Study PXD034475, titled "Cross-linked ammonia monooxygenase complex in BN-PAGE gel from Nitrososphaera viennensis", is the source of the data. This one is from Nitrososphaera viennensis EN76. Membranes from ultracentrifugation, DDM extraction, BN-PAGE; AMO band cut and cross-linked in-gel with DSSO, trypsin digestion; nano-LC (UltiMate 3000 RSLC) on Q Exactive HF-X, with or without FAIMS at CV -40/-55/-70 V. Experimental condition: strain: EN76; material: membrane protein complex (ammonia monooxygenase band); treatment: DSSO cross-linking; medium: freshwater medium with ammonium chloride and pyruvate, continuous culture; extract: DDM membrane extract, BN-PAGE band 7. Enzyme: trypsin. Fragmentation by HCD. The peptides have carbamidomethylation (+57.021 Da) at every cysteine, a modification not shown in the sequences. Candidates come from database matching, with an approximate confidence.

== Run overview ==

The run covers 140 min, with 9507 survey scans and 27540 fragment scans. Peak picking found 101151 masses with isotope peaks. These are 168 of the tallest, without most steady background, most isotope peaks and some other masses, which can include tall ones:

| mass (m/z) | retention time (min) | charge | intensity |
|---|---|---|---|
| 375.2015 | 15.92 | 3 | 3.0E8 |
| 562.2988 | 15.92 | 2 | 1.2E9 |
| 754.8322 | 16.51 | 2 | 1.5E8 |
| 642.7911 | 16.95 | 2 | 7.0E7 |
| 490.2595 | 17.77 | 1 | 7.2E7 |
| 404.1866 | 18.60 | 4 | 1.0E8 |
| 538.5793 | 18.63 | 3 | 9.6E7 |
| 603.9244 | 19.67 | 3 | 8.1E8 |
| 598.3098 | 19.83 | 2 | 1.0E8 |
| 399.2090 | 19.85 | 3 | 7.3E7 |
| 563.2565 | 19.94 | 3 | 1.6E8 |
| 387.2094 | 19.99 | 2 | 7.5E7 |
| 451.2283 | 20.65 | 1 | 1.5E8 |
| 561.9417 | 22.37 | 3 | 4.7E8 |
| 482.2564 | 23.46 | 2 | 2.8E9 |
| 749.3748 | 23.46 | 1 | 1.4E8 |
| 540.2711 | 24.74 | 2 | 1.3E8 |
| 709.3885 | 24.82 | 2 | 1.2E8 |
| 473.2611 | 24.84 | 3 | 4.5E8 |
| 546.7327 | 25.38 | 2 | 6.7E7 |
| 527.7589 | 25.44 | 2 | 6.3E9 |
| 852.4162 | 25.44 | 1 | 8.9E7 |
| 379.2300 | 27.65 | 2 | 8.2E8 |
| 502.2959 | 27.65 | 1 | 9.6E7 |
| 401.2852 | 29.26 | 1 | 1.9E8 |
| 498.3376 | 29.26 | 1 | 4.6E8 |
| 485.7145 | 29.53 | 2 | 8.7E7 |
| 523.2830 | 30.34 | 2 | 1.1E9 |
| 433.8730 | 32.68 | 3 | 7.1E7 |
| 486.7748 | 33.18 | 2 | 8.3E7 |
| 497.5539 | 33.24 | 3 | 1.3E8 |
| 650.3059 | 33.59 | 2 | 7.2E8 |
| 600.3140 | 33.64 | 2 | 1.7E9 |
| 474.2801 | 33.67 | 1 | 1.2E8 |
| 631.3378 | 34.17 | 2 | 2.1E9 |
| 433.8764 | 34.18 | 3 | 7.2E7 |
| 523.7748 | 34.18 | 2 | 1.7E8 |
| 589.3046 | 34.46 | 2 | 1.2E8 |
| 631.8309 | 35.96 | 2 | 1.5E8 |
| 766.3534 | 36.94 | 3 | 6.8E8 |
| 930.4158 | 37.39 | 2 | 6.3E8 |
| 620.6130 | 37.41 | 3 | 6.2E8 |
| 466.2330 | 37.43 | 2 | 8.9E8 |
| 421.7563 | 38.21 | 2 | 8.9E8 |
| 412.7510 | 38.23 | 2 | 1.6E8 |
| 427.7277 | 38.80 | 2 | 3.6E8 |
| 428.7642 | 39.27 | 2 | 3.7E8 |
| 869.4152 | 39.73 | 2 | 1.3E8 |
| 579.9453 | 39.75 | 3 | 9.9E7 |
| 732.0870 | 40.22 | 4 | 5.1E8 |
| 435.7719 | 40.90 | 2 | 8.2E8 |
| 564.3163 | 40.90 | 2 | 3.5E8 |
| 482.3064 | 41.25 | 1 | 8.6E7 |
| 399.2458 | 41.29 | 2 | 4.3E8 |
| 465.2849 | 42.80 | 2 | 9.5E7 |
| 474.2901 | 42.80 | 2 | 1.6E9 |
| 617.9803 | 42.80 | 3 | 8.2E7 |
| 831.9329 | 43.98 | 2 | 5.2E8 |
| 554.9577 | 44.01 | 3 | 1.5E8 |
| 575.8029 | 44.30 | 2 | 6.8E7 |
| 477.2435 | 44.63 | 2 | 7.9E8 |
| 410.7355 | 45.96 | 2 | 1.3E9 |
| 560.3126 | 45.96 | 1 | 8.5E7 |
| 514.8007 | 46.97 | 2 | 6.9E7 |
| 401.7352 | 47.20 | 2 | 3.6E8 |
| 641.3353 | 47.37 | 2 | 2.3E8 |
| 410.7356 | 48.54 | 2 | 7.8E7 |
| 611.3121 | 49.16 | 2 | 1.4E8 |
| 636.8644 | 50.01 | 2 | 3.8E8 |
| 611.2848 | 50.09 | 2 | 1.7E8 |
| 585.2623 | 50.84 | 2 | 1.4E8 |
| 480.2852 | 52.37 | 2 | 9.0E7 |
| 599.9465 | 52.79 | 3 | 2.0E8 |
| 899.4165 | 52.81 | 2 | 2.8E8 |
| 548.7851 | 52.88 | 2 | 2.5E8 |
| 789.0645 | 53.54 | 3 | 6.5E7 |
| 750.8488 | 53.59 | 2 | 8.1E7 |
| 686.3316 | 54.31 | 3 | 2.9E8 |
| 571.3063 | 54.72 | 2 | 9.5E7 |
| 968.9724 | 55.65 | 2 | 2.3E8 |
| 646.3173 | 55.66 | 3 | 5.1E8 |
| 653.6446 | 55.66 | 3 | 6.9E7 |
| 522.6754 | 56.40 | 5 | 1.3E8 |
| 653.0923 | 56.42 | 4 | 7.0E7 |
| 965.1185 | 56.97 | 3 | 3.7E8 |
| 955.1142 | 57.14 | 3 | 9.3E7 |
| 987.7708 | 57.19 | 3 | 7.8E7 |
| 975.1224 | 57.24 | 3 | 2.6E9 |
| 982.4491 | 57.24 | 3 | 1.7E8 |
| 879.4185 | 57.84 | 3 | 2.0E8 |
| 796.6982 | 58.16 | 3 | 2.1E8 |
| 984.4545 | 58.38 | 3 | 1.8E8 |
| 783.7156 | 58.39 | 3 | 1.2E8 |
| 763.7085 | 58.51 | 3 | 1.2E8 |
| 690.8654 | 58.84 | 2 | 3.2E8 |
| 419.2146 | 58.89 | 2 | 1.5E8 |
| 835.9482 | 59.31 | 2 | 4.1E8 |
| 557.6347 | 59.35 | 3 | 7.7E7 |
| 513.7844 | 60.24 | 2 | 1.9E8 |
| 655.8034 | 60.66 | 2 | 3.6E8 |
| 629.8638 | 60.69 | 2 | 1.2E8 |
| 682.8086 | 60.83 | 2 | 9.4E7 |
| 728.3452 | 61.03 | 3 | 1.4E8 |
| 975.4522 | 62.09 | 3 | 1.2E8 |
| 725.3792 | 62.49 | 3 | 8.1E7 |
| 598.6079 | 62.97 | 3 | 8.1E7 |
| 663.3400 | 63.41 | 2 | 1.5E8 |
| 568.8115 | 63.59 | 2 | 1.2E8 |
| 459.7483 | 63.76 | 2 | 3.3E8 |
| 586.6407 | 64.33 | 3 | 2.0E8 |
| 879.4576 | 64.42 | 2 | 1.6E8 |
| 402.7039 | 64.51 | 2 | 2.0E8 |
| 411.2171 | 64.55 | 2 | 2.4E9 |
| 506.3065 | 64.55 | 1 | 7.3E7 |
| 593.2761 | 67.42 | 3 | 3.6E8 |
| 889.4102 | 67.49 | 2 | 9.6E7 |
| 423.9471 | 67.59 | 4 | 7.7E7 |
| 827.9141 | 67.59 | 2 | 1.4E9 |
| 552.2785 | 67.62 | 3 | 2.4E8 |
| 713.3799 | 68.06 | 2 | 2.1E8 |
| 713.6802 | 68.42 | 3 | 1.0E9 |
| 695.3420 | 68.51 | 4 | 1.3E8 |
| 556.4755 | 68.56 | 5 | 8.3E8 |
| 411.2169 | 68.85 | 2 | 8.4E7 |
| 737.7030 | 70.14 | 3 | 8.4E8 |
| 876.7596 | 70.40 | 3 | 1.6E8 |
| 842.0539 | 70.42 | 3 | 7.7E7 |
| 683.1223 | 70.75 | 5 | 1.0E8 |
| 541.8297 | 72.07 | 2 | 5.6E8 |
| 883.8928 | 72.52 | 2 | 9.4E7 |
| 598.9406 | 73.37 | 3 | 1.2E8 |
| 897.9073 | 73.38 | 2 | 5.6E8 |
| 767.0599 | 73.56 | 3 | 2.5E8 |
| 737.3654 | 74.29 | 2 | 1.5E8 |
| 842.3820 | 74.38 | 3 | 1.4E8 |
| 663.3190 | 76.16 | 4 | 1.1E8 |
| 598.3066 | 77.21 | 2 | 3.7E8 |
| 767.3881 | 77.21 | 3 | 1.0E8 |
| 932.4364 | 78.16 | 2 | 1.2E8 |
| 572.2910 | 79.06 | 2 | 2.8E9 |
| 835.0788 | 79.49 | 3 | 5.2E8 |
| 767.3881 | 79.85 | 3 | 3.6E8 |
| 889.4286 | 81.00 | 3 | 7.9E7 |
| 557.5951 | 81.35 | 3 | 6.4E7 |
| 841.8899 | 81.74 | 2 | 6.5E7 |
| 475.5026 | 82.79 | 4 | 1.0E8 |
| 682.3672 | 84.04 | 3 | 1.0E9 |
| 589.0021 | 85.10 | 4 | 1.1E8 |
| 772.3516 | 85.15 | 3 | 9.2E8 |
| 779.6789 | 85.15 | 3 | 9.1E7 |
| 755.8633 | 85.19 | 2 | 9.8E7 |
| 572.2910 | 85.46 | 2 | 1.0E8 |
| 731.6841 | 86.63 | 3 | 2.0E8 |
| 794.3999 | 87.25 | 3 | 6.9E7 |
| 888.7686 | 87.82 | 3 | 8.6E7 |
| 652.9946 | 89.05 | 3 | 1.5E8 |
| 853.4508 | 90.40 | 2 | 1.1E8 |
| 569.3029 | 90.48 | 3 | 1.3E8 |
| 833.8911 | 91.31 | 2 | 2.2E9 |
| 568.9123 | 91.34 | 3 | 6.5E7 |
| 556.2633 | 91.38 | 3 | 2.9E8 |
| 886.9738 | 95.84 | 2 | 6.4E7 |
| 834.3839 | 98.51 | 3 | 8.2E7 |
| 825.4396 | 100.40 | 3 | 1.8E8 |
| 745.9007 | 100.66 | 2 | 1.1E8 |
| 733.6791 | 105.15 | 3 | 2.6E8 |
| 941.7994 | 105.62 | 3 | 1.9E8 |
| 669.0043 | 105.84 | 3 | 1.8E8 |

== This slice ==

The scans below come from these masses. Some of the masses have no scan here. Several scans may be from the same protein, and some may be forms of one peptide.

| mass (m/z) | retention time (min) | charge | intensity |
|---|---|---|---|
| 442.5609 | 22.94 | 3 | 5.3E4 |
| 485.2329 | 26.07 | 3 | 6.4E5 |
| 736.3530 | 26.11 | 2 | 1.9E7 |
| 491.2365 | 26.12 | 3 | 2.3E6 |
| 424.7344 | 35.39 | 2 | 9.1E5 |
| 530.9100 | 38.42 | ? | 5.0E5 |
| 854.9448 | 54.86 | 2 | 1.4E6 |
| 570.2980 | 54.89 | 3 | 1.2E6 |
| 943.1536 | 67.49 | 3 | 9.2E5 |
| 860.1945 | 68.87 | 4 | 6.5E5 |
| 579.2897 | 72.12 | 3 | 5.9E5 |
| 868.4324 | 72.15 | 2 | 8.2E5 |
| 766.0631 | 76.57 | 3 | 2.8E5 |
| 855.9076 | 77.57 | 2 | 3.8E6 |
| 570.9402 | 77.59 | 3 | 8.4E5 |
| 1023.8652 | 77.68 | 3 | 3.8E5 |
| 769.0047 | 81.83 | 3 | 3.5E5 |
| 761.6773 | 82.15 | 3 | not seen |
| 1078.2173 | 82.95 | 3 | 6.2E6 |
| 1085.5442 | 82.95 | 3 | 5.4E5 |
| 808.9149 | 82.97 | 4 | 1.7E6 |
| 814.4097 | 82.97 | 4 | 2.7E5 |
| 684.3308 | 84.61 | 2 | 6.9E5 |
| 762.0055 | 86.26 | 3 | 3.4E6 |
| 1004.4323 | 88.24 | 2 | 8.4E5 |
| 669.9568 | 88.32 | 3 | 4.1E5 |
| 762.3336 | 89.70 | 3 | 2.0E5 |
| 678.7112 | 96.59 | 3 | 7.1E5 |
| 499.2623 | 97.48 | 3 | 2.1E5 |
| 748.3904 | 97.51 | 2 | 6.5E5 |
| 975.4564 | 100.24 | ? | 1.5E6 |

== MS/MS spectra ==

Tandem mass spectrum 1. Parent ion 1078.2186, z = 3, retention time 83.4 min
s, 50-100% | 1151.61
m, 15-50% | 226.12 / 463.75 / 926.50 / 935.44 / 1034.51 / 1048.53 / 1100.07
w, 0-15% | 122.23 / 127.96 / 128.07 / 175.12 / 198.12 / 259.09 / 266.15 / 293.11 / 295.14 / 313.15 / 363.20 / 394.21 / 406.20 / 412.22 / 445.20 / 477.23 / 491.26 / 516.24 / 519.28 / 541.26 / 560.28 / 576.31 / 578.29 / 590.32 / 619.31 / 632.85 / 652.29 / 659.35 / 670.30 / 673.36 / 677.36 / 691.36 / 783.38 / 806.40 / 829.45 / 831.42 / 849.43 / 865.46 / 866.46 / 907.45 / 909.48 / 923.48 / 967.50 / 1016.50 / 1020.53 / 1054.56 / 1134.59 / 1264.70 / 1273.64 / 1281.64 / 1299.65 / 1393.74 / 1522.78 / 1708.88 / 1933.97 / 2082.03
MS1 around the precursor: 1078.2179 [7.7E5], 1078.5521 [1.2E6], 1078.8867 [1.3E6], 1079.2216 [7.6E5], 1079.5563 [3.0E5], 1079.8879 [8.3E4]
What each peak is: 1151.61 is y10; 926.50 is y8; 463.75 is y8(2+); 1100.07 is y20(2+); 1034.51 is b10; 226.12 is QP internal; 576.31 is y10(2+); 1016.50 is b10-H2O; 670.30 is PQSVEE internal; 406.20 is b3; 293.11 is b2; 1299.65 is b13; 491.26 is y4; 829.45 is y7; 1522.78 is y13; 1264.70 is y11; 909.48 is y8-NH3; 266.15 is PPA internal; 1054.56 is y9; 541.26 is PQSVE internal; 394.21 is QPPA internal; 295.14 is PQS-H2O internal; 590.32 is b5; 198.12 is QP-CO internal; 1393.74 is y12; 849.43 is b8; 1134.59 is y10-NH3; 313.15 is PQS internal; 578.29 is PPAPQS internal; 259.09 is EE internal; 831.42 is b8-H2O; 967.50 is y17(2+); 519.28 is b4; 1281.64 is b13-H2O; 619.31 is y5; 175.12 is y1; 632.85 is y11(2+); 691.36 is b6; 363.20 is y3; 2082.03 is b20; 412.22 is PQSV internal; 673.36 is b6-H2O; 1708.88 is y15
Sequence: YELLATGTGQPPAPQSVEEIPQPPLQQSTR, probability 0.99
Source protein: Uncharacterized protein (NVIE_027290, A0A060HPE4)

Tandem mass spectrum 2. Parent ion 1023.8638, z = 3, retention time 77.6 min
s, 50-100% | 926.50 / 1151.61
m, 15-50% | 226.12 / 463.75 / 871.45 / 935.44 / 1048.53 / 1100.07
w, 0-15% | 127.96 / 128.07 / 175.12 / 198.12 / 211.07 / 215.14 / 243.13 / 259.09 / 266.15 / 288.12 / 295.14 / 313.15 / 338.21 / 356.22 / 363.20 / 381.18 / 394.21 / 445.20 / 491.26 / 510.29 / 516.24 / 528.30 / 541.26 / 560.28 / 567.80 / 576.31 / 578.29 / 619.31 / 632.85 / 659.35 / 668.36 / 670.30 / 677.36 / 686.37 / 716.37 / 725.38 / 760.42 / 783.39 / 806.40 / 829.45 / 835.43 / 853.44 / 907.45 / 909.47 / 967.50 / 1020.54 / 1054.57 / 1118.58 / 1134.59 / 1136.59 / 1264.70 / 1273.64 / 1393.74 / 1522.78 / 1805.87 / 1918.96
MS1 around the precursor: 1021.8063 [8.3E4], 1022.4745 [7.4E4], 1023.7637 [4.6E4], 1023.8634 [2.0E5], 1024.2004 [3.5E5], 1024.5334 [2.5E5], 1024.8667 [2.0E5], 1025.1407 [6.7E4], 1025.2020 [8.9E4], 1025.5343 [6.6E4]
Relative to scan 1, this peptide measures about 163.06 Da lighter. Recurring here: scan 1's y10, y10(2+), y11, y11(2+), y12, y13, y17(2+) and y20(2+). Moved by the same mass: scan 1's b3 to 243.13 (b2 here), b4 to 356.22 (b3 here), b6 to 528.30 (b5 here), b8 to 686.37 (b7 here), b10 to 871.45 (b9 here).
What each peak is: 1151.61 is y10; 926.50 is y8; 463.75 is y8(2+); 1100.07 is y20(2+); 871.45 is b9; 226.12 is QP internal; 1048.53 is b11-NH3; 576.31 is y10(2+); 853.44 is b9-H2O; 670.30 is PQSVEE internal; 1136.59 is b12; 1264.70 is y11; 491.26 is y4; 829.45 is y7; 909.47 is y8-NH3; 1054.57 is y9; 1522.78 is y13; 243.13 is b2; 541.26 is PQSVE internal; 356.22 is b3; 445.20 is QQST internal; 1118.58 is b12-H2O; 725.38 is b8-H2O; 668.36 is b7-H2O; 528.30 is b5; 1393.74 is y12; 295.14 is PQS-H2O internal; 259.09 is EE internal; 686.37 is b7; 394.21 is QPPA internal; 266.15 is PPA internal; 578.29 is PPAPQS internal; 175.12 is y1; 313.15 is PQS internal; 1134.59 is y10-NH3; 198.12 is QP-CO internal; 1918.96 is b19; 510.29 is b5-H2O; 619.31 is y5; 215.14 is a2; 632.85 is y11(2+); 338.21 is b3-H2O; 363.20 is y3; 567.80 is y10-NH3(2+); 967.50 is y17(2+)
Sequence: ELLATGTGQPPAPQSVEEIPQPPLQQSTR, probability 0.99
Source protein: Uncharacterized protein (NVIE_027290, A0A060HPE4)

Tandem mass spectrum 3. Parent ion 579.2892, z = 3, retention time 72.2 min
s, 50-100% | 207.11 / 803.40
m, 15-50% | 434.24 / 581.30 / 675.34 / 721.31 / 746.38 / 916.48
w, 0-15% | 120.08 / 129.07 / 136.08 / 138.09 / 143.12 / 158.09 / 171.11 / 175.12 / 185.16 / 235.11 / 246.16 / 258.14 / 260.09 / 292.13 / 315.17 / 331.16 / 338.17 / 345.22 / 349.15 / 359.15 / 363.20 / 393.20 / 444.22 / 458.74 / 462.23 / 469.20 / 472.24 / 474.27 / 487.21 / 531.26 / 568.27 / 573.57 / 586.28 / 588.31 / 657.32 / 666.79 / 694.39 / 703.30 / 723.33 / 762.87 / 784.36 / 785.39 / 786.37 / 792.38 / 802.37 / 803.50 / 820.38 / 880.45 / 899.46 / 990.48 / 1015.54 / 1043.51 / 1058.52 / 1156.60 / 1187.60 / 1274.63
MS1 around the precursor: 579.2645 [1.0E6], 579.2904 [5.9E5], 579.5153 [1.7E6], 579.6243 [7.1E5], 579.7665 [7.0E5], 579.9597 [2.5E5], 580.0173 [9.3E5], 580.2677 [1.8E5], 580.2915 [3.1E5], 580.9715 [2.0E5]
What each peak is: 803.40 is y8; 207.11 is a2; 675.34 is y6; 916.48 is y9; 721.31 is b8; 746.38 is y7; 434.24 is a5; 588.31 is y5; 175.12 is y1; 820.38 is b9; 120.08 is imm F; 235.11 is b2; 345.22 is y3; 1043.51 is b12-H2O; 246.16 is y2; 474.27 is y4; 260.09 is SGD internal; 802.37 is b9-H2O; 462.23 is b5; 786.37 is y8-NH3; 349.15 is b4; 785.39 is y8-H2O; 703.30 is b8-H2O; 792.38 is a9; 129.07 is GA internal; 171.11 is GI internal; 458.74 is y9(2+); 359.15 is SGDV internal; 531.26 is b6-H2O; 1015.54 is y10; 1274.63 is y13; 315.17 is GGIS internal; 292.13 is b3; 393.20 is y8-H2O(2+); 990.48 is b11; 158.09 is y1-NH3; 143.12 is GI-CO internal; 338.17 is y6(2+); 657.32 is y6-H2O; 1187.60 is y12; 444.22 is b5-H2O; 258.14 is GIS internal
Sequence: SFGGISGDVLGASNEVAR, probability 0.99
Source protein: Adenosylcobinamide-GDP ribazoletransferase (cobS, A0A060HNF1)

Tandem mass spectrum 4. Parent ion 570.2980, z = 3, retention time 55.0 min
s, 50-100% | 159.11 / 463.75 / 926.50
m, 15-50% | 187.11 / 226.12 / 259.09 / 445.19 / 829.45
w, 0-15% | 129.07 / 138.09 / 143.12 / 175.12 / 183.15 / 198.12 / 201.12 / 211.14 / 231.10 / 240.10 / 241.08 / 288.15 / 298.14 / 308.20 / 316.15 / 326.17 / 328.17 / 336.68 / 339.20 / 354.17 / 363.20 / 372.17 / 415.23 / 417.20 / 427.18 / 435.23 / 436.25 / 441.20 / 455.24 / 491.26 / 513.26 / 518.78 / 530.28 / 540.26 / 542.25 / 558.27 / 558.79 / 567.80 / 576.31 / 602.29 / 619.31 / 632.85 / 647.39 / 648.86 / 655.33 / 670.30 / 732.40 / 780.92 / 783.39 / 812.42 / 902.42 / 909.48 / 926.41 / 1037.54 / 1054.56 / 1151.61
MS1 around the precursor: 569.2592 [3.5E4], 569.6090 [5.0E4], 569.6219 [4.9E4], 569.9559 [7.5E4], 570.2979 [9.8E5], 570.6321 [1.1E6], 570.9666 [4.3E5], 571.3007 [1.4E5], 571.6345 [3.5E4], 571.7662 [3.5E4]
Against scan 2, the neutral mass is about 1360.70 Da lighter. Recurring here: that scan's y5, y7, y8, y8(2+), y9, y10, y10(2+) and y11(2+). Shifted by that mass: that scan's b19 to 558.27 (b5 here).
What each peak is: 463.75 is y8(2+); 926.50 is y8; 159.11 is a2; 829.45 is y7; 226.12 is PQ internal; 445.19 is b4; 187.11 is b2; 259.09 is EE internal; 558.27 is b5; 619.31 is y5; 1151.61 is y10; 576.31 is y10(2+); 415.23 is y7(2+); 316.15 is b3; 491.26 is y4; 732.40 is y6; 372.17 is EEI internal; 198.12 is PQ-CO internal; 540.26 is b5-H2O; 175.12 is y1; 909.48 is y8-NH3; 530.28 is a5; 241.08 is EE-H2O internal; 567.80 is y10-NH3(2+); 783.39 is b7; 363.20 is y3; 427.18 is b4-H2O; 231.10 is EE-CO internal; 183.15 is IP-CO internal; 1037.54 is y9-NH3; 339.20 is IPQ internal; 655.33 is b6; 308.20 is PPL internal; 211.14 is IP internal; 354.17 is EEI-H2O internal; 298.14 is b3-H2O; 417.20 is a4; 436.25 is IPQP internal; 518.78 is y9-H2O(2+); 812.42 is y7-NH3; 632.85 is y11(2+); 1054.56 is y9; 288.15 is a3; 455.24 is y8-NH3(2+); 602.29 is y5-NH3
Sequence: SVEEIPQPPLQQSTR, probability 0.99
Source protein: Uncharacterized protein (NVIE_027290, A0A060HPE4)

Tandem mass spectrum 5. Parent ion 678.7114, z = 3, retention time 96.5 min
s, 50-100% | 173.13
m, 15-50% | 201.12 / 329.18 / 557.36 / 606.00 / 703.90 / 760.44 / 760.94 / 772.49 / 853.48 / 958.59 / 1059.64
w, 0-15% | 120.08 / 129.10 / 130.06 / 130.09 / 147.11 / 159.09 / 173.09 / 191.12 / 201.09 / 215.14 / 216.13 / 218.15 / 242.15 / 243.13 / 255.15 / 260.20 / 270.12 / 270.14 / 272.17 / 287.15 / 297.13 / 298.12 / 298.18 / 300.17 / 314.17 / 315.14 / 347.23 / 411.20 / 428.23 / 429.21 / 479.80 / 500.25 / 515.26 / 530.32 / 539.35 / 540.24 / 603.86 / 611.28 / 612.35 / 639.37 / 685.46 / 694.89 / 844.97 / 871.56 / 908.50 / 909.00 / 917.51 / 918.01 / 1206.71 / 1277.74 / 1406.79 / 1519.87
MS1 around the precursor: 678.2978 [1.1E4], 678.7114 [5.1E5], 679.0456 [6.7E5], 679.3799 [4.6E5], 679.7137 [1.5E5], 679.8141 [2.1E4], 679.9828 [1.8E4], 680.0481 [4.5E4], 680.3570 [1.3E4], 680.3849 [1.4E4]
What each peak is: 173.13 is a2; 853.48 is y15(2+); 557.36 is y5; 201.12 is b2; 1059.64 is y10; 703.90 is y13(2+); 760.94 is y14(2+) 13C; 760.44 is y14(2+); 958.59 is y9; 772.49 is y7; 329.18 is b3; 272.17 is WL-CO internal; 120.08 is imm F; 909.00 is y16-NH3(2+); 639.37 is y12(2+); 1206.71 is y11; 918.01 is y16(2+) 13C; 243.13 is LE internal; 1277.74 is y12; 287.15 is QW-CO internal; 159.09 is imm W; 603.86 is y11(2+); 917.51 is y16(2+); 1406.79 is y13; 314.17 is LEA internal; 871.56 is y8; 300.17 is WL internal; 147.11 is y1; 129.10 is y1-H2O; 530.32 is y10(2+); 315.14 is QW internal; 411.20 is WLE-H2O internal; 347.23 is y3; 908.50 is y16-H2O(2+); 515.26 is b4; 685.46 is y6; 694.89 is y13-H2O(2+); 201.09 is EA internal; 429.21 is WLE internal; 479.80 is y9(2+); 428.23 is LQW internal; 215.14 is LE-CO internal; 242.15 is LQ internal; 216.13 is SK internal; 130.09 is y1-NH3; 260.20 is y2; 1519.87 is y14; 298.18 is PLS internal; 539.35 is y5-H2O; 500.25 is WLEA internal; 173.09 is EA-CO internal; 844.97 is y15-NH3(2+)
Sequence: SLQWLEAFTSVSKPLSLK, probability 0.99
Source protein: Uncharacterized protein (NVIE_027290, A0A060HPE4)

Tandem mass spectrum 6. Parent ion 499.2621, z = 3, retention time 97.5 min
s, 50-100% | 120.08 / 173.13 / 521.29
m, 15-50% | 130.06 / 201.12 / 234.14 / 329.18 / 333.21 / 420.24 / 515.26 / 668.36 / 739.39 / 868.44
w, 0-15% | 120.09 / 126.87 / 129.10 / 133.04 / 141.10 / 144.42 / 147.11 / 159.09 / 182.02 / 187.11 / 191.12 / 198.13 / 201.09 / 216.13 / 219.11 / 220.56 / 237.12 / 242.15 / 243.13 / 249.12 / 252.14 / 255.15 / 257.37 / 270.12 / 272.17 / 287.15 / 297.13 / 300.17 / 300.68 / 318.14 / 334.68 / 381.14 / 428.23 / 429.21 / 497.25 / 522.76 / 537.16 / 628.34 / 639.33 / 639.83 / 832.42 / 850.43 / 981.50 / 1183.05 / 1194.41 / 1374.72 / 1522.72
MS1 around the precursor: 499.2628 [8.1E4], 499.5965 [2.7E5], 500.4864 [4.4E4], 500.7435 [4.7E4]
Relative to scan 5, this peptide measures about 538.35 Da lighter. Shared peaks include scan 5's b2, b3, b4 and y1. Shifted by that mass: scan 5's y7 to 234.14 (y2 here), y8 to 333.21 (y3 here), y9 to 420.24 (y4 here), y10 to 521.29 (y5 here), y11 to 668.36 (y6 here).
What each peak is: 120.08 is imm F; 173.13 is a2; 521.29 is y5; 739.39 is y7; 329.18 is b3; 420.24 is y4; 234.14 is y2; 668.36 is y6; 868.44 is y8; 201.12 is b2; 515.26 is b4; 333.21 is y3; 129.10 is y1-H2O; 159.09 is imm W; 243.13 is LE internal; 147.11 is y1; 216.13 is y2-H2O; 272.17 is WL-CO internal; 191.12 is AF-CO internal; 850.43 is y8-H2O; 300.17 is WL internal; 187.11 is SV internal; 249.12 is FT internal; 639.83 is y11-H2O(2+) 13C; 639.33 is y11-H2O(2+); 219.11 is AF internal; 497.25 is b4-H2O; 334.68 is y6(2+); 428.23 is LQW internal; 429.21 is WLE internal; 252.14 is y5-H2O(2+); 628.34 is b5; 201.09 is EA internal; 242.15 is LQ internal
Sequence: SLQWLEAFTSVSK, probability 0.99
Source protein: Uncharacterized protein (NVIE_027290, A0A060HPE4)

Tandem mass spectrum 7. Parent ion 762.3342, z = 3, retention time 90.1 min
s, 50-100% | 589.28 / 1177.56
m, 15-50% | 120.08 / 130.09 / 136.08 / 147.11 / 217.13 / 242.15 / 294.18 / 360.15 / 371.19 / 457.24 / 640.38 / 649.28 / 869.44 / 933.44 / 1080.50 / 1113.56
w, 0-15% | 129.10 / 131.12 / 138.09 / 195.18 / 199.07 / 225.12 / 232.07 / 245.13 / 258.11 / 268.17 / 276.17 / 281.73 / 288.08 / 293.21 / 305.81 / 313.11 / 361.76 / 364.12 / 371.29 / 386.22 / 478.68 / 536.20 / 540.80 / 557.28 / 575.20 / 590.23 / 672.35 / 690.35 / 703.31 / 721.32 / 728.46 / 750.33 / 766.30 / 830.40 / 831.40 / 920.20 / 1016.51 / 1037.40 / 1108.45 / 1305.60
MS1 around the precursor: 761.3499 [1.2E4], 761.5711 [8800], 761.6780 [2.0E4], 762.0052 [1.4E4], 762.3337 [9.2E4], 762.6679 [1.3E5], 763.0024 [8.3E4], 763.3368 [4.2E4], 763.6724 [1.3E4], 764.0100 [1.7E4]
What each peak is: 589.28 is y9(2+); 1177.56 is y9; 217.13 is PF-CO internal; 242.15 is b2; 120.08 is imm F; 1113.56 is y9-CH4SO; 294.18 is y2; 136.08 is imm Y; 1080.50 is y8; 933.44 is y7; 371.19 is b3; 147.11 is y1; 130.09 is y1-NH3; 457.24 is y3; 869.44 is y7-CH4SO; 360.15 is PFD internal; 649.28 is b5; 1108.45 is b10; 1037.40 is b9; 557.28 is y9-CH4SO(2+); 1016.51 is y8-CH4SO; 750.33 is b6; 129.10 is y1-H2O; 225.12 is b2-NH3; 258.11 is QE internal; 1305.60 is y11; 536.20 is QEYD internal; 288.08 is N(+0.98)N(+0.98)G internal; 245.13 is PF internal; 721.32 is PFDM(+15.99)TI internal; 276.17 is y2-H2O; 364.12 is DM(+15.99)T internal
Sequence: IQEYDTN(+0.98)N(+0.98)GAPFDM(+15.99)TIYFK, probability 0.98
Source protein: Uncharacterized protein (NVIE_027290, A0A060HPE4)

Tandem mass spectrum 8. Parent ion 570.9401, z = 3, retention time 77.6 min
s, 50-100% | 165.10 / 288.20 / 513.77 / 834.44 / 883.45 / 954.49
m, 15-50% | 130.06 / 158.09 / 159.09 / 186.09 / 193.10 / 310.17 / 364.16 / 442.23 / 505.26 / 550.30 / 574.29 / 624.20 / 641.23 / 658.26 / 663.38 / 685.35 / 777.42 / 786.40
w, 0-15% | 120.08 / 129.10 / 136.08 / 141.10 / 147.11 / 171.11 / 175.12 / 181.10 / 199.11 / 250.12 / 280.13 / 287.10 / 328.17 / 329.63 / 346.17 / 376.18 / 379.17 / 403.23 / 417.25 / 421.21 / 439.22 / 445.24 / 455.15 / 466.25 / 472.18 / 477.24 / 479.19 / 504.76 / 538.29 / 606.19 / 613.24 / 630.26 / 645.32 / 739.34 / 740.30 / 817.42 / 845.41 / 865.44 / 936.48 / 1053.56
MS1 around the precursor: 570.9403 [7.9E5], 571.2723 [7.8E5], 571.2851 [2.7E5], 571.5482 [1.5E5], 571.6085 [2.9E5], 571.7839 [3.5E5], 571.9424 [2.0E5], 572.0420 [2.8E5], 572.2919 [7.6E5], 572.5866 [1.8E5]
What each peak is: 883.45 is y7; 954.49 is y8; 658.26 is b6; 442.23 is y7(2+); 159.09 is imm W; 641.23 is b6-NH3; 786.40 is y6; 158.09 is a2; 310.17 is y2; 685.35 is y5; 186.09 is b2; 574.29 is PTFVE internal; 120.08 is imm F; 346.17 is PTF internal; 538.29 is y4; 439.22 is y3; 472.18 is b5; 445.24 is PTFV internal; 328.17 is PTF-H2O internal; 630.26 is a6; 421.21 is y3-H2O; 147.11 is y1; 740.30 is b7-NH3; 865.44 is y7-H2O; 136.08 is imm Y; 129.10 is y1-H2O; 287.10 is DGN internal; 1053.56 is y9; 376.18 is FVE internal; 936.48 is y8-H2O; 455.15 is b5-NH3
Sequence: NADGNWVAPTFVEYK, probability 0.99
Source protein: Uncharacterized protein (NVIE_027290, A0A060HPE4)

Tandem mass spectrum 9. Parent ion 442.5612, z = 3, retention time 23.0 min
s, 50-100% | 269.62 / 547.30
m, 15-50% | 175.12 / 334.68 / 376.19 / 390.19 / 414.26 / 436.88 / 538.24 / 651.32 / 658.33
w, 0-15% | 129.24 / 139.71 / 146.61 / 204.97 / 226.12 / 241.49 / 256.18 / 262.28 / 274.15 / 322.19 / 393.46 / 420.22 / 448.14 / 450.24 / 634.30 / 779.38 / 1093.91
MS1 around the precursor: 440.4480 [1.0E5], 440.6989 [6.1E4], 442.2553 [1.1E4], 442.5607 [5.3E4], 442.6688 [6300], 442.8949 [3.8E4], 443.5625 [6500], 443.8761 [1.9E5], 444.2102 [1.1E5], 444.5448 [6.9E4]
What each peak is: 547.30 is y4; 269.62 is b4(2+); 651.32 is b5; 538.24 is b4; 436.88 is parent-NH3(3+); 390.19 is b6(2+); 175.12 is y1; 658.33 is y5-NH3; 274.15 is y4(2+); 450.24 is y3; 226.12 is QP internal; 322.19 is y2; 779.38 is b6
Sequence: HREDIQPQFR, probability 0.99
Source protein: Thaumarchaeal output domain-containing protein (NVIE_018120, A0A060HRD0)

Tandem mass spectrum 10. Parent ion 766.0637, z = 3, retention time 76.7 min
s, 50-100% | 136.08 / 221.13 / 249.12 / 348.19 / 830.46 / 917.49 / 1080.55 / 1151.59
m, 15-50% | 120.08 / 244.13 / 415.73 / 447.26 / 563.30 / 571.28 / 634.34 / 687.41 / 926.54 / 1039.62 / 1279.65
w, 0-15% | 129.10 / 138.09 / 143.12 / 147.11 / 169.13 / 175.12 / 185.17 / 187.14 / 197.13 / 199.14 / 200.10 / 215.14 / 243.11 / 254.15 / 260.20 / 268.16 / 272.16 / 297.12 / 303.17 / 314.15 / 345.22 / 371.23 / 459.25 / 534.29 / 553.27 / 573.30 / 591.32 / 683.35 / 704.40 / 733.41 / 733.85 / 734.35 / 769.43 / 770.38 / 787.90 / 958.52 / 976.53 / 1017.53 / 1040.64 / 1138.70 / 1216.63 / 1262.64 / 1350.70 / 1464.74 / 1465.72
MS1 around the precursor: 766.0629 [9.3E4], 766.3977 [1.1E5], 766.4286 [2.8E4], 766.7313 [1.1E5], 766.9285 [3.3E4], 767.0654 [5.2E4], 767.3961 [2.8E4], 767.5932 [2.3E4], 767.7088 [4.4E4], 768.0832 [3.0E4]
What each peak is: 249.12 is b2; 221.13 is a2; 830.46 is y8; 917.49 is y9; 348.19 is b3; 1080.55 is y10; 136.08 is imm Y; 1151.59 is y11; 415.73 is y8(2+); 244.13 is VSG internal; 634.34 is y6; 563.30 is y5; 1279.65 is y12; 447.26 is b4; 120.08 is imm F; 197.13 is PV internal; 243.11 is QN internal; 147.11 is y1; 371.23 is y3-H2O; 1216.63 is b12; 314.15 is QNA internal; 129.10 is y1-H2O; 1464.74 is y14; 1262.64 is y12-NH3; 260.20 is y2; 573.30 is b6-H2O; 704.40 is b7; 459.25 is y9(2+); 200.10 is AQ internal; 534.29 is b5; 1017.53 is b10; 733.41 is y7; 199.14 is VV internal; 268.16 is PVA internal; 591.32 is b6; 169.13 is PV-CO internal; 1350.70 is y13; 787.90 is y15-H2O(2+)
Sequence: TFVVSGIQNAQAYSPVASSEIK, probability 0.99
Source protein: Uncharacterized protein (NVIE_013090, A0A060HG03)

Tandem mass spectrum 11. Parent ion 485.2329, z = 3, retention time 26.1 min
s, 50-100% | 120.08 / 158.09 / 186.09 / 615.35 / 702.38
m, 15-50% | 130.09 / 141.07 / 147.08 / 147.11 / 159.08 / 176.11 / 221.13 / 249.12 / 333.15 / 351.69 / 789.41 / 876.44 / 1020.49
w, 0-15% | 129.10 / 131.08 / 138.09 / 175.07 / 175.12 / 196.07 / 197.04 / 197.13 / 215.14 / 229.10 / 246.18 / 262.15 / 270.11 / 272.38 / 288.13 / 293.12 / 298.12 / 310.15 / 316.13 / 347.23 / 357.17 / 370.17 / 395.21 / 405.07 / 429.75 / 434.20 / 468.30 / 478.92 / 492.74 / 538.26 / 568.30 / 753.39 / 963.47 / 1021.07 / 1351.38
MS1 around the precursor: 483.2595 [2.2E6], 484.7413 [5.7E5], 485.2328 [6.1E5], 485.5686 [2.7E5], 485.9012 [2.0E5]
What each peak is: 158.09 is a2; 120.08 is imm F; 702.38 is y7; 186.09 is b2; 615.35 is y6; 789.41 is y8; 333.15 is b3; 141.07 is GT(-18.01) internal; 1020.49 is y11; 147.08 is SS-CO internal; 876.44 is y9; 351.69 is y7(2+); 147.11 is y1; 221.13 is FT-CO internal; 159.08 is TG internal; 249.12 is FT internal; 130.09 is y1-NH3; 175.07 is SS internal; 246.18 is y2; 131.08 is TG-CO internal; 129.10 is y1-H2O; 434.20 is b4; 963.47 is y10; 395.21 is y8(2+); 347.23 is y3; 316.13 is b3-NH3; 370.17 is GT(-18.01)QT internal
Sequence: NAFTGSSSSGT(-18.01)QTVK, probability 0.80; alternatively NAFTGSSSSGTQT(-18.01)VK, probability 0.05; alternatively another sequence or form, probability 0.15
The fragments leave the site open.
Source protein: Uncharacterized protein (NVIE_027290, A0A060HPE4)

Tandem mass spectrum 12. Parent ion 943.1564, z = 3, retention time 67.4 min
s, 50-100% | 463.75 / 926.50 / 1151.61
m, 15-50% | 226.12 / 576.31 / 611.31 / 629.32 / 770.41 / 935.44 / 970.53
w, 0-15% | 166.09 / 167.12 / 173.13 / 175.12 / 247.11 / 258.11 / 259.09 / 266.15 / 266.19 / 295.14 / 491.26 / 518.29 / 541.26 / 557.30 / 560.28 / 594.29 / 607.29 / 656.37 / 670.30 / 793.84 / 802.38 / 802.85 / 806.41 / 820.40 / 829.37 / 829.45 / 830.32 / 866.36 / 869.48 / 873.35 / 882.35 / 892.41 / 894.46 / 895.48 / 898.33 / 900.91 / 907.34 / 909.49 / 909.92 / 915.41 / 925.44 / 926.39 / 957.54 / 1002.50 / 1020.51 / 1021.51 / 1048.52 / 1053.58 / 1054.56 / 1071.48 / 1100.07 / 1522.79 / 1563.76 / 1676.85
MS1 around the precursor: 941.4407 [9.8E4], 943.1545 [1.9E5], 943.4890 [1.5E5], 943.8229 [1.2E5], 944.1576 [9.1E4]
Relative to scan 2, the neutral mass is about 242.12 Da lighter. Shared peaks include scan 2's y7, y8, y8(2+), y9, y10, y10(2+), y13 and y20(2+). Moved by the same mass: scan 2's b9 to 629.32 (b7 here), b12 to 894.46 (b10 here), b19 to 1676.85 (b17 here).
What each peak is: 1151.61 is y10; 926.50 is y8; 463.75 is y8(2+); 226.12 is QP internal; 629.32 is b7; 611.31 is b7-H2O; 576.31 is y10(2+); 894.46 is b10; 175.12 is y1; 806.41 is b9-NH3; 1100.07 is y20(2+); 670.30 is PQSVEE internal; 1563.76 is b16; 1676.85 is b17; 259.09 is EE internal; 829.45 is y7; 491.26 is y4; 1522.79 is y13; 541.26 is PQSVE internal; 1054.56 is y9; 266.15 is PPA internal; 167.12 is b2-H2O
Sequence: LATGTGQPPAPQSVEEIPQPPLQQSTR, probability 0.90
Source protein: Uncharacterized protein (NVIE_027290, A0A060HPE4)

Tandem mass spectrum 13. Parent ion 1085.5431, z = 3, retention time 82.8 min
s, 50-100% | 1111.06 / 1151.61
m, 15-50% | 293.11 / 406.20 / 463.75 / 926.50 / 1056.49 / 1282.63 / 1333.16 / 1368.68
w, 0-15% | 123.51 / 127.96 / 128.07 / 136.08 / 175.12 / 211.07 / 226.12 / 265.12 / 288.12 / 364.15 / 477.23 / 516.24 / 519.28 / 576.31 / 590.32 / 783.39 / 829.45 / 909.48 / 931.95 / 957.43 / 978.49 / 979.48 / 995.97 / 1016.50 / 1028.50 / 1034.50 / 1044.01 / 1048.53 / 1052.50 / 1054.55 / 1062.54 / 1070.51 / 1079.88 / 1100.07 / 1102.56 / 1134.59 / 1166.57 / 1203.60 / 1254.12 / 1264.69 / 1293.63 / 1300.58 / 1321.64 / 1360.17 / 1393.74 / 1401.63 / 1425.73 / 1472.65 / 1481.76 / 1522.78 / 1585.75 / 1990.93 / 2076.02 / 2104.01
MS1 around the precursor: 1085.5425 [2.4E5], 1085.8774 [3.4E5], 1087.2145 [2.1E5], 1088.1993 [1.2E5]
Against scan 1, this peptide measures about 21.97 Da heavier. The peaks in common include scan 1's y1, y7, y8, y8(2+), y10, y10(2+), y11 and y12. Moved by the same mass, divided by the ion's charge: scan 1's b20 to 2104.01, y17(2+) to 978.49, y20(2+) to 1111.06.
What each peak is: 1151.61 is y10; 1111.06 is y20(2+); 926.50 is y8; 463.75 is y8(2+); 293.11 is b2; 406.20 is b3; 1333.16 is y25(2+); 1282.63 is y24(2+); 1368.68 is y26(2+); 576.31 is y10(2+); 226.12 is QP internal; 1203.60 is y22(2+); 136.08 is imm Y; 265.12 is a2; 1264.69 is y11; 1254.12 is y23(2+); 1034.50 is b10; 590.32 is b5; 2104.01 is b20; 978.49 is y17(2+); 829.45 is y7; 1393.74 is y12; 1062.54 is y19(2+); 1016.50 is b10-H2O; 909.48 is y8-NH3; 175.12 is y1; 2076.02 is a20; 519.28 is b4; 1990.93 is b19; 1134.59 is y10-NH3; 1481.76 is y28(2+); 1360.17 is y26-NH3(2+); 1166.57 is y21-NH3(2+)
Sequence: YELLATGTGQPPAPQSVEEIPQPPLQQSTR with a sodium ion in place of a proton (+21.982 Da); the site is not settled, probability 0.90
Source protein: Uncharacterized protein (NVIE_027290, A0A060HPE4)

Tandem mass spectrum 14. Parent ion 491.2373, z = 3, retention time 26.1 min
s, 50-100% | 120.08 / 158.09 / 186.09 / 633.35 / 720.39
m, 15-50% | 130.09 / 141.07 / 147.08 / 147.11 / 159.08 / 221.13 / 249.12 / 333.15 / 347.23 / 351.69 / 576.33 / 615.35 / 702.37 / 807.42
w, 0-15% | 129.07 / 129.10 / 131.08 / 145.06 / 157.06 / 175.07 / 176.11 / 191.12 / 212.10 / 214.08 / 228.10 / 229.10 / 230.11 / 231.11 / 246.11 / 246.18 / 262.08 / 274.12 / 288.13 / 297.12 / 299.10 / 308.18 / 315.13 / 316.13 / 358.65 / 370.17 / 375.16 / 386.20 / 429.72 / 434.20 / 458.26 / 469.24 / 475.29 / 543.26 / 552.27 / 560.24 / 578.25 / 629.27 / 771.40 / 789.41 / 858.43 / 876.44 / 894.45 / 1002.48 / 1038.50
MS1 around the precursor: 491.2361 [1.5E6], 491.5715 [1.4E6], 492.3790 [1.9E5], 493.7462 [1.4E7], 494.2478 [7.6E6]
What each peak is: 158.09 is a2; 120.08 is imm F; 720.39 is y7; 633.35 is y6; 186.09 is b2; 147.11 is y1; 333.15 is b3; 141.07 is TG-H2O internal; 807.42 is y8; 221.13 is FT-CO internal; 576.33 is y5; 702.37 is y7-H2O; 351.69 is y7-H2O(2+); 347.23 is y3; 159.08 is TG internal; 249.12 is FT internal; 147.08 is SS-CO internal; 615.35 is y6-H2O; 130.09 is y1-NH3; 789.41 is y8-H2O; 894.45 is y9; 129.10 is y1-H2O; 246.18 is y2; 228.10 is TGS-H2O internal; 175.07 is SS internal; 475.29 is y4; 434.20 is b4; 560.24 is b6-H2O; 1038.50 is y11; 131.08 is TG-CO internal; 316.13 is b3-NH3; 246.11 is TGS internal; 308.18 is y6-H2O(2+); 145.06 is GS internal; 212.10 is TQ-H2O internal; 157.06 is SS-H2O internal; 458.26 is y4-NH3; 231.11 is FT-H2O internal; 876.44 is y9-H2O; 230.11 is TQ internal; 578.25 is b6
Sequence: NAFTGSSSSGTQTVK, probability 0.99
Source protein: Uncharacterized protein (NVIE_027290, A0A060HPE4)

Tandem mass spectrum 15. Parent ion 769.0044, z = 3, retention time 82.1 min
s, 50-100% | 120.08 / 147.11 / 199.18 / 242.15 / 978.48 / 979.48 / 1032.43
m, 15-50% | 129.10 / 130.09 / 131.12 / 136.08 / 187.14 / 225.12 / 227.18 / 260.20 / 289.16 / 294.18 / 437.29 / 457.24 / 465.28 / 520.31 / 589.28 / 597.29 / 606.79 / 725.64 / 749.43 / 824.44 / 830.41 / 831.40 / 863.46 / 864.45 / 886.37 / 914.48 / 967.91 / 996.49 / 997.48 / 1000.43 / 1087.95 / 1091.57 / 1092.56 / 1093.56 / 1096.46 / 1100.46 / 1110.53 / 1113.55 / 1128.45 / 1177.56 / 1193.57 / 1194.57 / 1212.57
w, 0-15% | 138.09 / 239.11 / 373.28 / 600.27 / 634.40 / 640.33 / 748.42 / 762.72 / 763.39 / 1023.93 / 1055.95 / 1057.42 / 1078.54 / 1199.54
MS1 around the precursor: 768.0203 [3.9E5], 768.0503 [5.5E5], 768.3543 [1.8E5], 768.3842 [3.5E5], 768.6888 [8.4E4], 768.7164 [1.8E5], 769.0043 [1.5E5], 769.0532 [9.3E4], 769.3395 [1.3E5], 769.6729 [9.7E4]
Relative to scan 7, the neutral mass is about 20.01 Da heavier. Recurring here: scan 7's b2, y1, y2, y3, y9 and y9(2+). Shifted by that mass: that scan's b9 to 1057.42, b10 to 1128.45.
What each peak is: 1032.43 is y17(2+); 147.11 is y1; 120.08 is imm F; 242.15 is b2; 1000.43 is y17-CH4SO(2+); 130.09 is y1-NH3; 589.28 is y9(2+); 129.10 is y1-H2O; 1177.56 is y9; 294.18 is y2; 967.91 is y16(2+); 457.24 is y3; 225.12 is b2-NH3; 1100.46 is a10; 1113.55 is y9-CH4SO; 1096.46 is y18(2+); 136.08 is imm Y; 1128.45 is b10; 1087.95 is y18-NH3(2+); 1057.42 is b9
Sequence: IQEYDTNNGAPFDM(+15.99)TIYFK with a sodium ion in place of a proton (+21.982 Da); the site is not settled, probability 0.90
Source protein: Uncharacterized protein (NVIE_027290, A0A060HPE4)

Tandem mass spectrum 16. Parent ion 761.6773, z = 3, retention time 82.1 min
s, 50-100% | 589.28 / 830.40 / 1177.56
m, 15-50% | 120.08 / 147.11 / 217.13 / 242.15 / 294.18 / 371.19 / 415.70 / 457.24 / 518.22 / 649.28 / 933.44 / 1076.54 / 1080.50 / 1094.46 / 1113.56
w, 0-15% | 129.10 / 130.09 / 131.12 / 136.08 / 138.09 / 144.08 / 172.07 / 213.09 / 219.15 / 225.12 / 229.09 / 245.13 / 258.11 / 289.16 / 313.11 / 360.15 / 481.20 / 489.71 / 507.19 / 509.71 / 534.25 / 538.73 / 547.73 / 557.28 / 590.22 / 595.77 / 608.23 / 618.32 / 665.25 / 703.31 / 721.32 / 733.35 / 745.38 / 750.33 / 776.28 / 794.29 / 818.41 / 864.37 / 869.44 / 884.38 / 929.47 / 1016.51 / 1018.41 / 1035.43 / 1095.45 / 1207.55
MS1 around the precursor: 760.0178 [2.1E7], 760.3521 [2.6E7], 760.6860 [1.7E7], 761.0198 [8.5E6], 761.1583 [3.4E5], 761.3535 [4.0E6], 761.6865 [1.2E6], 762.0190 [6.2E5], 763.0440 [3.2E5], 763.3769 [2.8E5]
Compared with scan 7, this peptide measures about 1.97 Da lighter. Recurring here: that scan's b6, y1, y2, y3, y7, y8, y9 and y9(2+). Moved by the same mass: scan 7's b9 to 1035.43.
What each peak is: 1177.56 is y9; 589.28 is y9(2+); 1113.56 is y9-CH4SO; 242.15 is b2; 120.08 is imm F; 217.13 is PF-CO internal; 933.44 is y7; 371.19 is b3; 457.24 is y3; 147.11 is y1; 1080.50 is y8; 294.18 is y2; 649.28 is b5; 360.15 is PFD internal; 1035.43 is b9; 864.37 is b7; 136.08 is imm Y; 225.12 is b2-NH3; 869.44 is y7-CH4SO; 1016.51 is y8-CH4SO; 721.32 is PFDM(+15.99)TI internal; 130.09 is y1-NH3; 129.10 is y1-H2O; 258.11 is QE internal; 1018.41 is b9-NH3; 608.23 is PFDM(+15.99)T internal; 245.13 is PF internal; 557.28 is y9-CH4SO(2+); 818.41 is y6; 534.25 is b4; 750.33 is b6; 172.07 is NG internal; 507.19 is PFDM(+15.99) internal; 144.08 is NG-CO internal; 229.09 is NN internal
Sequence: IQEYDTNNGAPFDM(+15.99)TIYFK, probability 0.99
Source protein: Uncharacterized protein (NVIE_027290, A0A060HPE4)

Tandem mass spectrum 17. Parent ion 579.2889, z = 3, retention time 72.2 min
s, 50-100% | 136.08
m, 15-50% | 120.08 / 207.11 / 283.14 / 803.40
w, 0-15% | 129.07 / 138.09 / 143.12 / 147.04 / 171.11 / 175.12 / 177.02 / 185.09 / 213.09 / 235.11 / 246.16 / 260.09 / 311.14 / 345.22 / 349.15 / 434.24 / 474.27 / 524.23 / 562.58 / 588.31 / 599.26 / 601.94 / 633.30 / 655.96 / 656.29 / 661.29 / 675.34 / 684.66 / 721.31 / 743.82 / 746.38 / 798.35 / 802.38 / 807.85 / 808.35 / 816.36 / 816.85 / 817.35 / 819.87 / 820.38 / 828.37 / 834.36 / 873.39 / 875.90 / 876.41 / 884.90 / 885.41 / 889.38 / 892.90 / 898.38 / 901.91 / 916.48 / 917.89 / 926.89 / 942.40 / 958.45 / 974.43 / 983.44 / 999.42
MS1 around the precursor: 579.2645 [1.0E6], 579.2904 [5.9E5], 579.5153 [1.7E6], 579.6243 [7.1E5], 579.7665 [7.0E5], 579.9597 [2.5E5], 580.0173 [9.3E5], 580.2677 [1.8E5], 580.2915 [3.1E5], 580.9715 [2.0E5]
The same precursor as scan 3 and at about the same time. Shared peaks include that scan's y2, y3, y4, y5, y6, y7, y8 and y9.
What each peak is: 803.40 is y8; 120.08 is imm F; 207.11 is a2; 675.34 is y6; 916.48 is y9; 721.31 is b8; 820.38 is b9; 746.38 is y7; 175.12 is y1; 588.31 is y5; 345.22 is y3; 246.16 is y2; 235.11 is b2; 260.09 is SGD internal; 474.27 is y4; 802.38 is b9-H2O; 349.15 is b4
Sequence: SFGGISGDVLGASNEVAR, probability 0.99
Source protein: Adenosylcobinamide-GDP ribazoletransferase (cobS, A0A060HNF1)

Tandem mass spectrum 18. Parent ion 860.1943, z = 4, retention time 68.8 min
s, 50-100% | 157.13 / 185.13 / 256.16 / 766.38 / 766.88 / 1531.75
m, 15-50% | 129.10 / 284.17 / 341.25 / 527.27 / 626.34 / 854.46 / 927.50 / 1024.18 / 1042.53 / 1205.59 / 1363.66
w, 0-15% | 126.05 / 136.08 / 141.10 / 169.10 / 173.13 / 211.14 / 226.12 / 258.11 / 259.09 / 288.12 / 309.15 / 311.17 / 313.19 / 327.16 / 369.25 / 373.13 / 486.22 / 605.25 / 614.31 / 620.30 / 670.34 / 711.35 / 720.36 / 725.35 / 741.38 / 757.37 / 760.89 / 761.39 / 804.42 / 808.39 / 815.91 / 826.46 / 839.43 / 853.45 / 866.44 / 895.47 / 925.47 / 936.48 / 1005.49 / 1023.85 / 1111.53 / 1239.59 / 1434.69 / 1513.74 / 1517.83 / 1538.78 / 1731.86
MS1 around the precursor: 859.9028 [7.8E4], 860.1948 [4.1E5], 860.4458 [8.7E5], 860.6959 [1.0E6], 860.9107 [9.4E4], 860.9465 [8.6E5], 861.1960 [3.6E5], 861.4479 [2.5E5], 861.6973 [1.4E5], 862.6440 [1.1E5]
What each peak is: 256.16 is b3; 1531.75 is y14; 185.13 is b2; 766.88 is y14(2+) 13C; 766.38 is y14(2+); 157.13 is a2; 341.25 is a4; 129.10 is y1-H2O; 1024.18 is y29(3+) 13C; 527.27 is y4; 1042.53 is y9; 927.50 is y8; 1363.66 is y12; 626.34 is y5; 1205.59 is y10; 854.46 is b9; 284.17 is y2; 757.37 is y14-H2O(2+); 226.12 is PQ internal; 313.19 is AAIG internal; 369.25 is b4; 804.42 is b16(2+); 259.09 is EE internal; 826.46 is a9; 815.91 is y15(2+); 169.10 is PA internal; 605.25 is PAGTYD internal; 1513.74 is y14-H2O; 1434.69 is y13; 141.10 is PA-CO internal; 136.08 is imm Y; 327.16 is PAGT internal; 741.38 is b8; 895.47 is b18-H2O(2+); 1023.85 is y29(3+); 866.44 is y16(2+); 1731.86 is y16; 373.13 is GGEE internal
Sequence: IAAIGGEELKPQGSQQVTVPAGTYDTTVVGWHK, probability 0.99
Source protein: Uncharacterized protein (NVIE_027290, A0A060HPE4)

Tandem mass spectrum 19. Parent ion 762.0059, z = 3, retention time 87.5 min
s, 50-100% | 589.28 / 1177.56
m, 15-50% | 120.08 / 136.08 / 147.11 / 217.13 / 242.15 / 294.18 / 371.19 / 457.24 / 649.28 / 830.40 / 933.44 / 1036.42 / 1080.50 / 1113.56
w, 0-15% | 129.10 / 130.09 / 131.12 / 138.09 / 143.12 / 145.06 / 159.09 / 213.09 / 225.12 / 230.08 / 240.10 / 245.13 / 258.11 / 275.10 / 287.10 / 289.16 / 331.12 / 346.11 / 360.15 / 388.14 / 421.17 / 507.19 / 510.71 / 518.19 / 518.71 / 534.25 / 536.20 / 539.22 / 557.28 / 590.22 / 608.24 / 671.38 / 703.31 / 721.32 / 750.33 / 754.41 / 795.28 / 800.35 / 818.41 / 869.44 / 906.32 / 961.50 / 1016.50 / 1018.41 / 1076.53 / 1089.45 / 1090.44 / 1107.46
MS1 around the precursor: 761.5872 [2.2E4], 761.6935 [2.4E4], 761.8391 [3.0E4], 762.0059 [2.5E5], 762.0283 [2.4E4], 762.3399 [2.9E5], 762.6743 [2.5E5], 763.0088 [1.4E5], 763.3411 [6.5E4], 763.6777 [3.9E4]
Relative to scan 7, this peptide measures about 0.98 Da lighter. The peaks in common include scan 7's b6, y1, y2, y3, y7, y8, y9 and y9(2+). Shifted by that mass: scan 7's b9 to 1036.42, b10 to 1107.46.
What each peak is: 589.28 is y9(2+); 1177.56 is y9; 242.15 is b2; 1113.56 is y9-CH4SO; 457.24 is y3; 120.08 is imm F; 371.19 is b3; 294.18 is y2; 933.44 is y7; 147.11 is y1; 217.13 is PF-CO internal; 1080.50 is y8; 136.08 is imm Y; 1036.42 is b9; 649.28 is b5; 258.11 is QE internal; 557.28 is y9-CH4SO(2+); 360.15 is PFD internal; 869.44 is y7-CH4SO; 1016.50 is y8-CH4SO; 225.12 is b2-NH3; 129.10 is y1-H2O; 245.13 is PF internal; 608.24 is PFDM(+15.99)T internal; 534.25 is b4; 130.09 is y1-NH3; 507.19 is PFDM(+15.99) internal; 671.38 is y5; 721.32 is PFDM(+15.99)TI internal; 1107.46 is b10; 818.41 is y6; 230.08 is NN(+0.98) internal; 750.33 is b6; 287.10 is NN(+0.98)G internal; 240.10 is QE-H2O internal; 331.12 is DTN internal; 421.17 is QEY internal; 536.20 is QEYD internal; 1018.41 is b9-H2O; 1089.45 is b10-H2O; 388.14 is TNN(+0.98)G internal; 754.41 is y6-CH4SO
Sequence: IQEYDTNN(+0.98)GAPFDM(+15.99)TIYFK, probability 0.75; alternatively IQEYDTN(+0.98)NGAPFDM(+15.99)TIYFK, probability 0.25
The fragments leave the site open.
Source protein: Uncharacterized protein (NVIE_027290, A0A060HPE4)

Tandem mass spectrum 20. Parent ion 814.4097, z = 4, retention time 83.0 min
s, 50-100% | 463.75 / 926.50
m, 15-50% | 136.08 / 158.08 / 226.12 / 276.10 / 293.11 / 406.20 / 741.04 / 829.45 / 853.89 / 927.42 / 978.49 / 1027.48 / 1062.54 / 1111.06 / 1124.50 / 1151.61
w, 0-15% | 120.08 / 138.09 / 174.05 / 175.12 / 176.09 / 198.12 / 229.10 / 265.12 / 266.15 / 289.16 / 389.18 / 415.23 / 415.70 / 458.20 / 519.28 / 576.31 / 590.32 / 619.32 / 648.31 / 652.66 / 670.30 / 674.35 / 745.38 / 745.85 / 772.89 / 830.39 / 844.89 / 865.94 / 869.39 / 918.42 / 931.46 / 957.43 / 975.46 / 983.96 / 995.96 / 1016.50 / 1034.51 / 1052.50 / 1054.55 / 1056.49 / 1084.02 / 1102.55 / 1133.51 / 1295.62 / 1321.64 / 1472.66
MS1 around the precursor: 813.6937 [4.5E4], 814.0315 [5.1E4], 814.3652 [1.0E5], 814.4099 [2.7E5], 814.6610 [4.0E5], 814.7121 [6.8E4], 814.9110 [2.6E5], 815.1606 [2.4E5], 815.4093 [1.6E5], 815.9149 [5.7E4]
The same neutral mass as scan 13, at another charge and at about the same time. The peaks in common include that scan's y7, y8, y8(2+), y10, y10(2+), y17(2+), y19(2+) and y20(2+).
What each peak is: 926.50 is y8; 463.75 is y8(2+); 293.11 is b2; 226.12 is QP internal; 1151.61 is y10; 1111.06 is y20(2+); 829.45 is y7; 406.20 is b3; 978.49 is y17(2+); 1062.54 is y19(2+); 136.08 is imm Y; 576.31 is y10(2+); 265.12 is a2; 175.12 is y1; 1034.51 is b10; 415.23 is y7(2+); 198.12 is QP-CO internal; 266.15 is PPA internal; 865.94 is y15(2+); 619.32 is y5; 772.89 is y13(2+); 519.28 is b4; 590.32 is b5; 1016.50 is b10-H2O; 1102.55 is y20-NH3(2+); 1054.55 is y9
Sequence: YELLATGTGQPPAPQSVEEIPQPPLQQSTR plus a sodium ion in place of a proton (+21.982 Da), site not determined, probability 0.90
Source protein: Uncharacterized protein (NVIE_027290, A0A060HPE4)

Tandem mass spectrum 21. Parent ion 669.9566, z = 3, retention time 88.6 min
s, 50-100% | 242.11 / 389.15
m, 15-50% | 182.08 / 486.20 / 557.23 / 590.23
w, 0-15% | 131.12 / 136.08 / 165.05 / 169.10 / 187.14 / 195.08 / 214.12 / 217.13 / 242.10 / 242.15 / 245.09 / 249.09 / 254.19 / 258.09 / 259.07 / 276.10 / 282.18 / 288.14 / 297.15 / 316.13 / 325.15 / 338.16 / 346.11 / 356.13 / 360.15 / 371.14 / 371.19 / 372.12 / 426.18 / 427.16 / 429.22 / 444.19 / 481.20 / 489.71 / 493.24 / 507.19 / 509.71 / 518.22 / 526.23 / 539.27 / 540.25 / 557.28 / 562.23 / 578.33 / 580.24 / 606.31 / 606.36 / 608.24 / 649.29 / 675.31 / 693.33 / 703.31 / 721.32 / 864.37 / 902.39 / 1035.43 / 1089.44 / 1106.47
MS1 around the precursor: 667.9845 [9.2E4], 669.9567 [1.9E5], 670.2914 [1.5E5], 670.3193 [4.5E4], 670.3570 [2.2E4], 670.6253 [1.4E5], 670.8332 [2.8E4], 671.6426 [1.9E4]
Against scan 16, the neutral mass is about 275.16 Da lighter. The peaks in common include that scan's b2, b3, b5, b7 and b9. Moved by the same mass: scan 16's y3 to 182.08 (y1 here), y9 to 902.39 (y7 here).
What each peak is: 182.08 is y1; 242.15 is b2; 136.08 is imm Y; 902.39 is y7; 371.19 is b3; 649.29 is b5; 864.37 is b7; 1035.43 is b9; 1089.44 is b10-NH3; 1106.47 is b10
Sequence: IQEYDTNNGAPFDM(+15.99)TIY, probability 0.85; alternatively another sequence or form, probability 0.15
Source protein: Uncharacterized protein (NVIE_027290, A0A060HPE4)

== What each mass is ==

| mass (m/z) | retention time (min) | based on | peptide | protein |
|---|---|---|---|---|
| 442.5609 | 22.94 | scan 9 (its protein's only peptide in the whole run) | HREDIQPQFR | Thaumarchaeal output domain-containing protein (A0A060HRD0) (rests on one peptide) |
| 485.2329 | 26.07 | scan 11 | NAFTGSSSSGT(-18.01)QTVK (site uncertain) | Uncharacterized protein (A0A060HPE4) |
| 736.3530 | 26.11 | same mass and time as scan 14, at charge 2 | NAFTGSSSSGTQTVK | Uncharacterized protein (A0A060HPE4) |
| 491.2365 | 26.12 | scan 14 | NAFTGSSSSGTQTVK | Uncharacterized protein (A0A060HPE4) |
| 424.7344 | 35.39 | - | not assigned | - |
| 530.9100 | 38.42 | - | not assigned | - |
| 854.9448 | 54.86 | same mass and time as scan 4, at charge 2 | SVEEIPQPPLQQSTR | Uncharacterized protein (A0A060HPE4) |
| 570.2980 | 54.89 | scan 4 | SVEEIPQPPLQQSTR | Uncharacterized protein (A0A060HPE4) |
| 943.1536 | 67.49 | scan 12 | LATGTGQPPAPQSVEEIPQPPLQQSTR | Uncharacterized protein (A0A060HPE4) |
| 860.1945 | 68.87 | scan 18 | IAAIGGEELKPQGSQQVTVPAGTYDTTVVGWHK | Uncharacterized protein (A0A060HPE4) |
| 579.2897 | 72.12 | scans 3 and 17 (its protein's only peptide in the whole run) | SFGGISGDVLGASNEVAR | cobS (rests on one peptide) |
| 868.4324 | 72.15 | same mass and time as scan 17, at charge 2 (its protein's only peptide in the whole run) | SFGGISGDVLGASNEVAR | cobS (rests on one peptide) |
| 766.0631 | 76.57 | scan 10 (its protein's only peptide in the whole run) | TFVVSGIQNAQAYSPVASSEIK | Uncharacterized protein (A0A060HG03) (rests on one peptide) |
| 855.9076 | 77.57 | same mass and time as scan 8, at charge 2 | NADGNWVAPTFVEYK | Uncharacterized protein (A0A060HPE4) |
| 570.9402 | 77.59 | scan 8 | NADGNWVAPTFVEYK | Uncharacterized protein (A0A060HPE4) |
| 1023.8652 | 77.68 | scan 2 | ELLATGTGQPPAPQSVEEIPQPPLQQSTR | Uncharacterized protein (A0A060HPE4) |
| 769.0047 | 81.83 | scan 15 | IQEYDTNNGAPFDM(+15.99)TIYFK, carrying a sodium ion in place of a proton (+21.982 Da) at an undetermined site | Uncharacterized protein (A0A060HPE4) |
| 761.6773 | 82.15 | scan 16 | IQEYDTNNGAPFDM(+15.99)TIYFK | Uncharacterized protein (A0A060HPE4) |
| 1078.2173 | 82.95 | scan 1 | YELLATGTGQPPAPQSVEEIPQPPLQQSTR | Uncharacterized protein (A0A060HPE4) |
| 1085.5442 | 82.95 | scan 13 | YELLATGTGQPPAPQSVEEIPQPPLQQSTR with a sodium ion in place of a proton (+21.982 Da) (unlocalised) | Uncharacterized protein (A0A060HPE4) |
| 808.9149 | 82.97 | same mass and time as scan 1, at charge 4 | YELLATGTGQPPAPQSVEEIPQPPLQQSTR | Uncharacterized protein (A0A060HPE4) |
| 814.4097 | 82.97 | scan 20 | YELLATGTGQPPAPQSVEEIPQPPLQQSTR and a sodium ion in place of a proton (+21.982 Da), position not fixed by the fragments | Uncharacterized protein (A0A060HPE4) |
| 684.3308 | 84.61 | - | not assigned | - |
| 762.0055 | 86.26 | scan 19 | IQEYDTNN(+0.98)GAPFDM(+15.99)TIYFK (site uncertain) | Uncharacterized protein (A0A060HPE4) |
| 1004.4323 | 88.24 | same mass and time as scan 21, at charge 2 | IQEYDTNNGAPFDM(+15.99)TIY | Uncharacterized protein (A0A060HPE4) |
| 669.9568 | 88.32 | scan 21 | IQEYDTNNGAPFDM(+15.99)TIY | Uncharacterized protein (A0A060HPE4) |
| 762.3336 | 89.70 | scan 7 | IQEYDTN(+0.98)N(+0.98)GAPFDM(+15.99)TIYFK | Uncharacterized protein (A0A060HPE4) |
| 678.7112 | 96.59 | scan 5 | SLQWLEAFTSVSKPLSLK | Uncharacterized protein (A0A060HPE4) |
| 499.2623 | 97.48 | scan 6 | SLQWLEAFTSVSK | Uncharacterized protein (A0A060HPE4) |
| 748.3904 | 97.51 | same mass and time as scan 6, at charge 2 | SLQWLEAFTSVSK | Uncharacterized protein (A0A060HPE4) |
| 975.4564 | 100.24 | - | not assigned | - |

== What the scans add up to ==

- Scans 1, 2, 4, 5, 6, 7, 8, 11, 12, 13, 14, 15, 16, 18, 19, 20 and 21: 11 peptides of Uncharacterized protein (NVIE_027290, A0A060HPE4). These scans cover residues 145-163, 166-180, 217-234, 241-273, 308-337 and 394-408 of its 482 residues.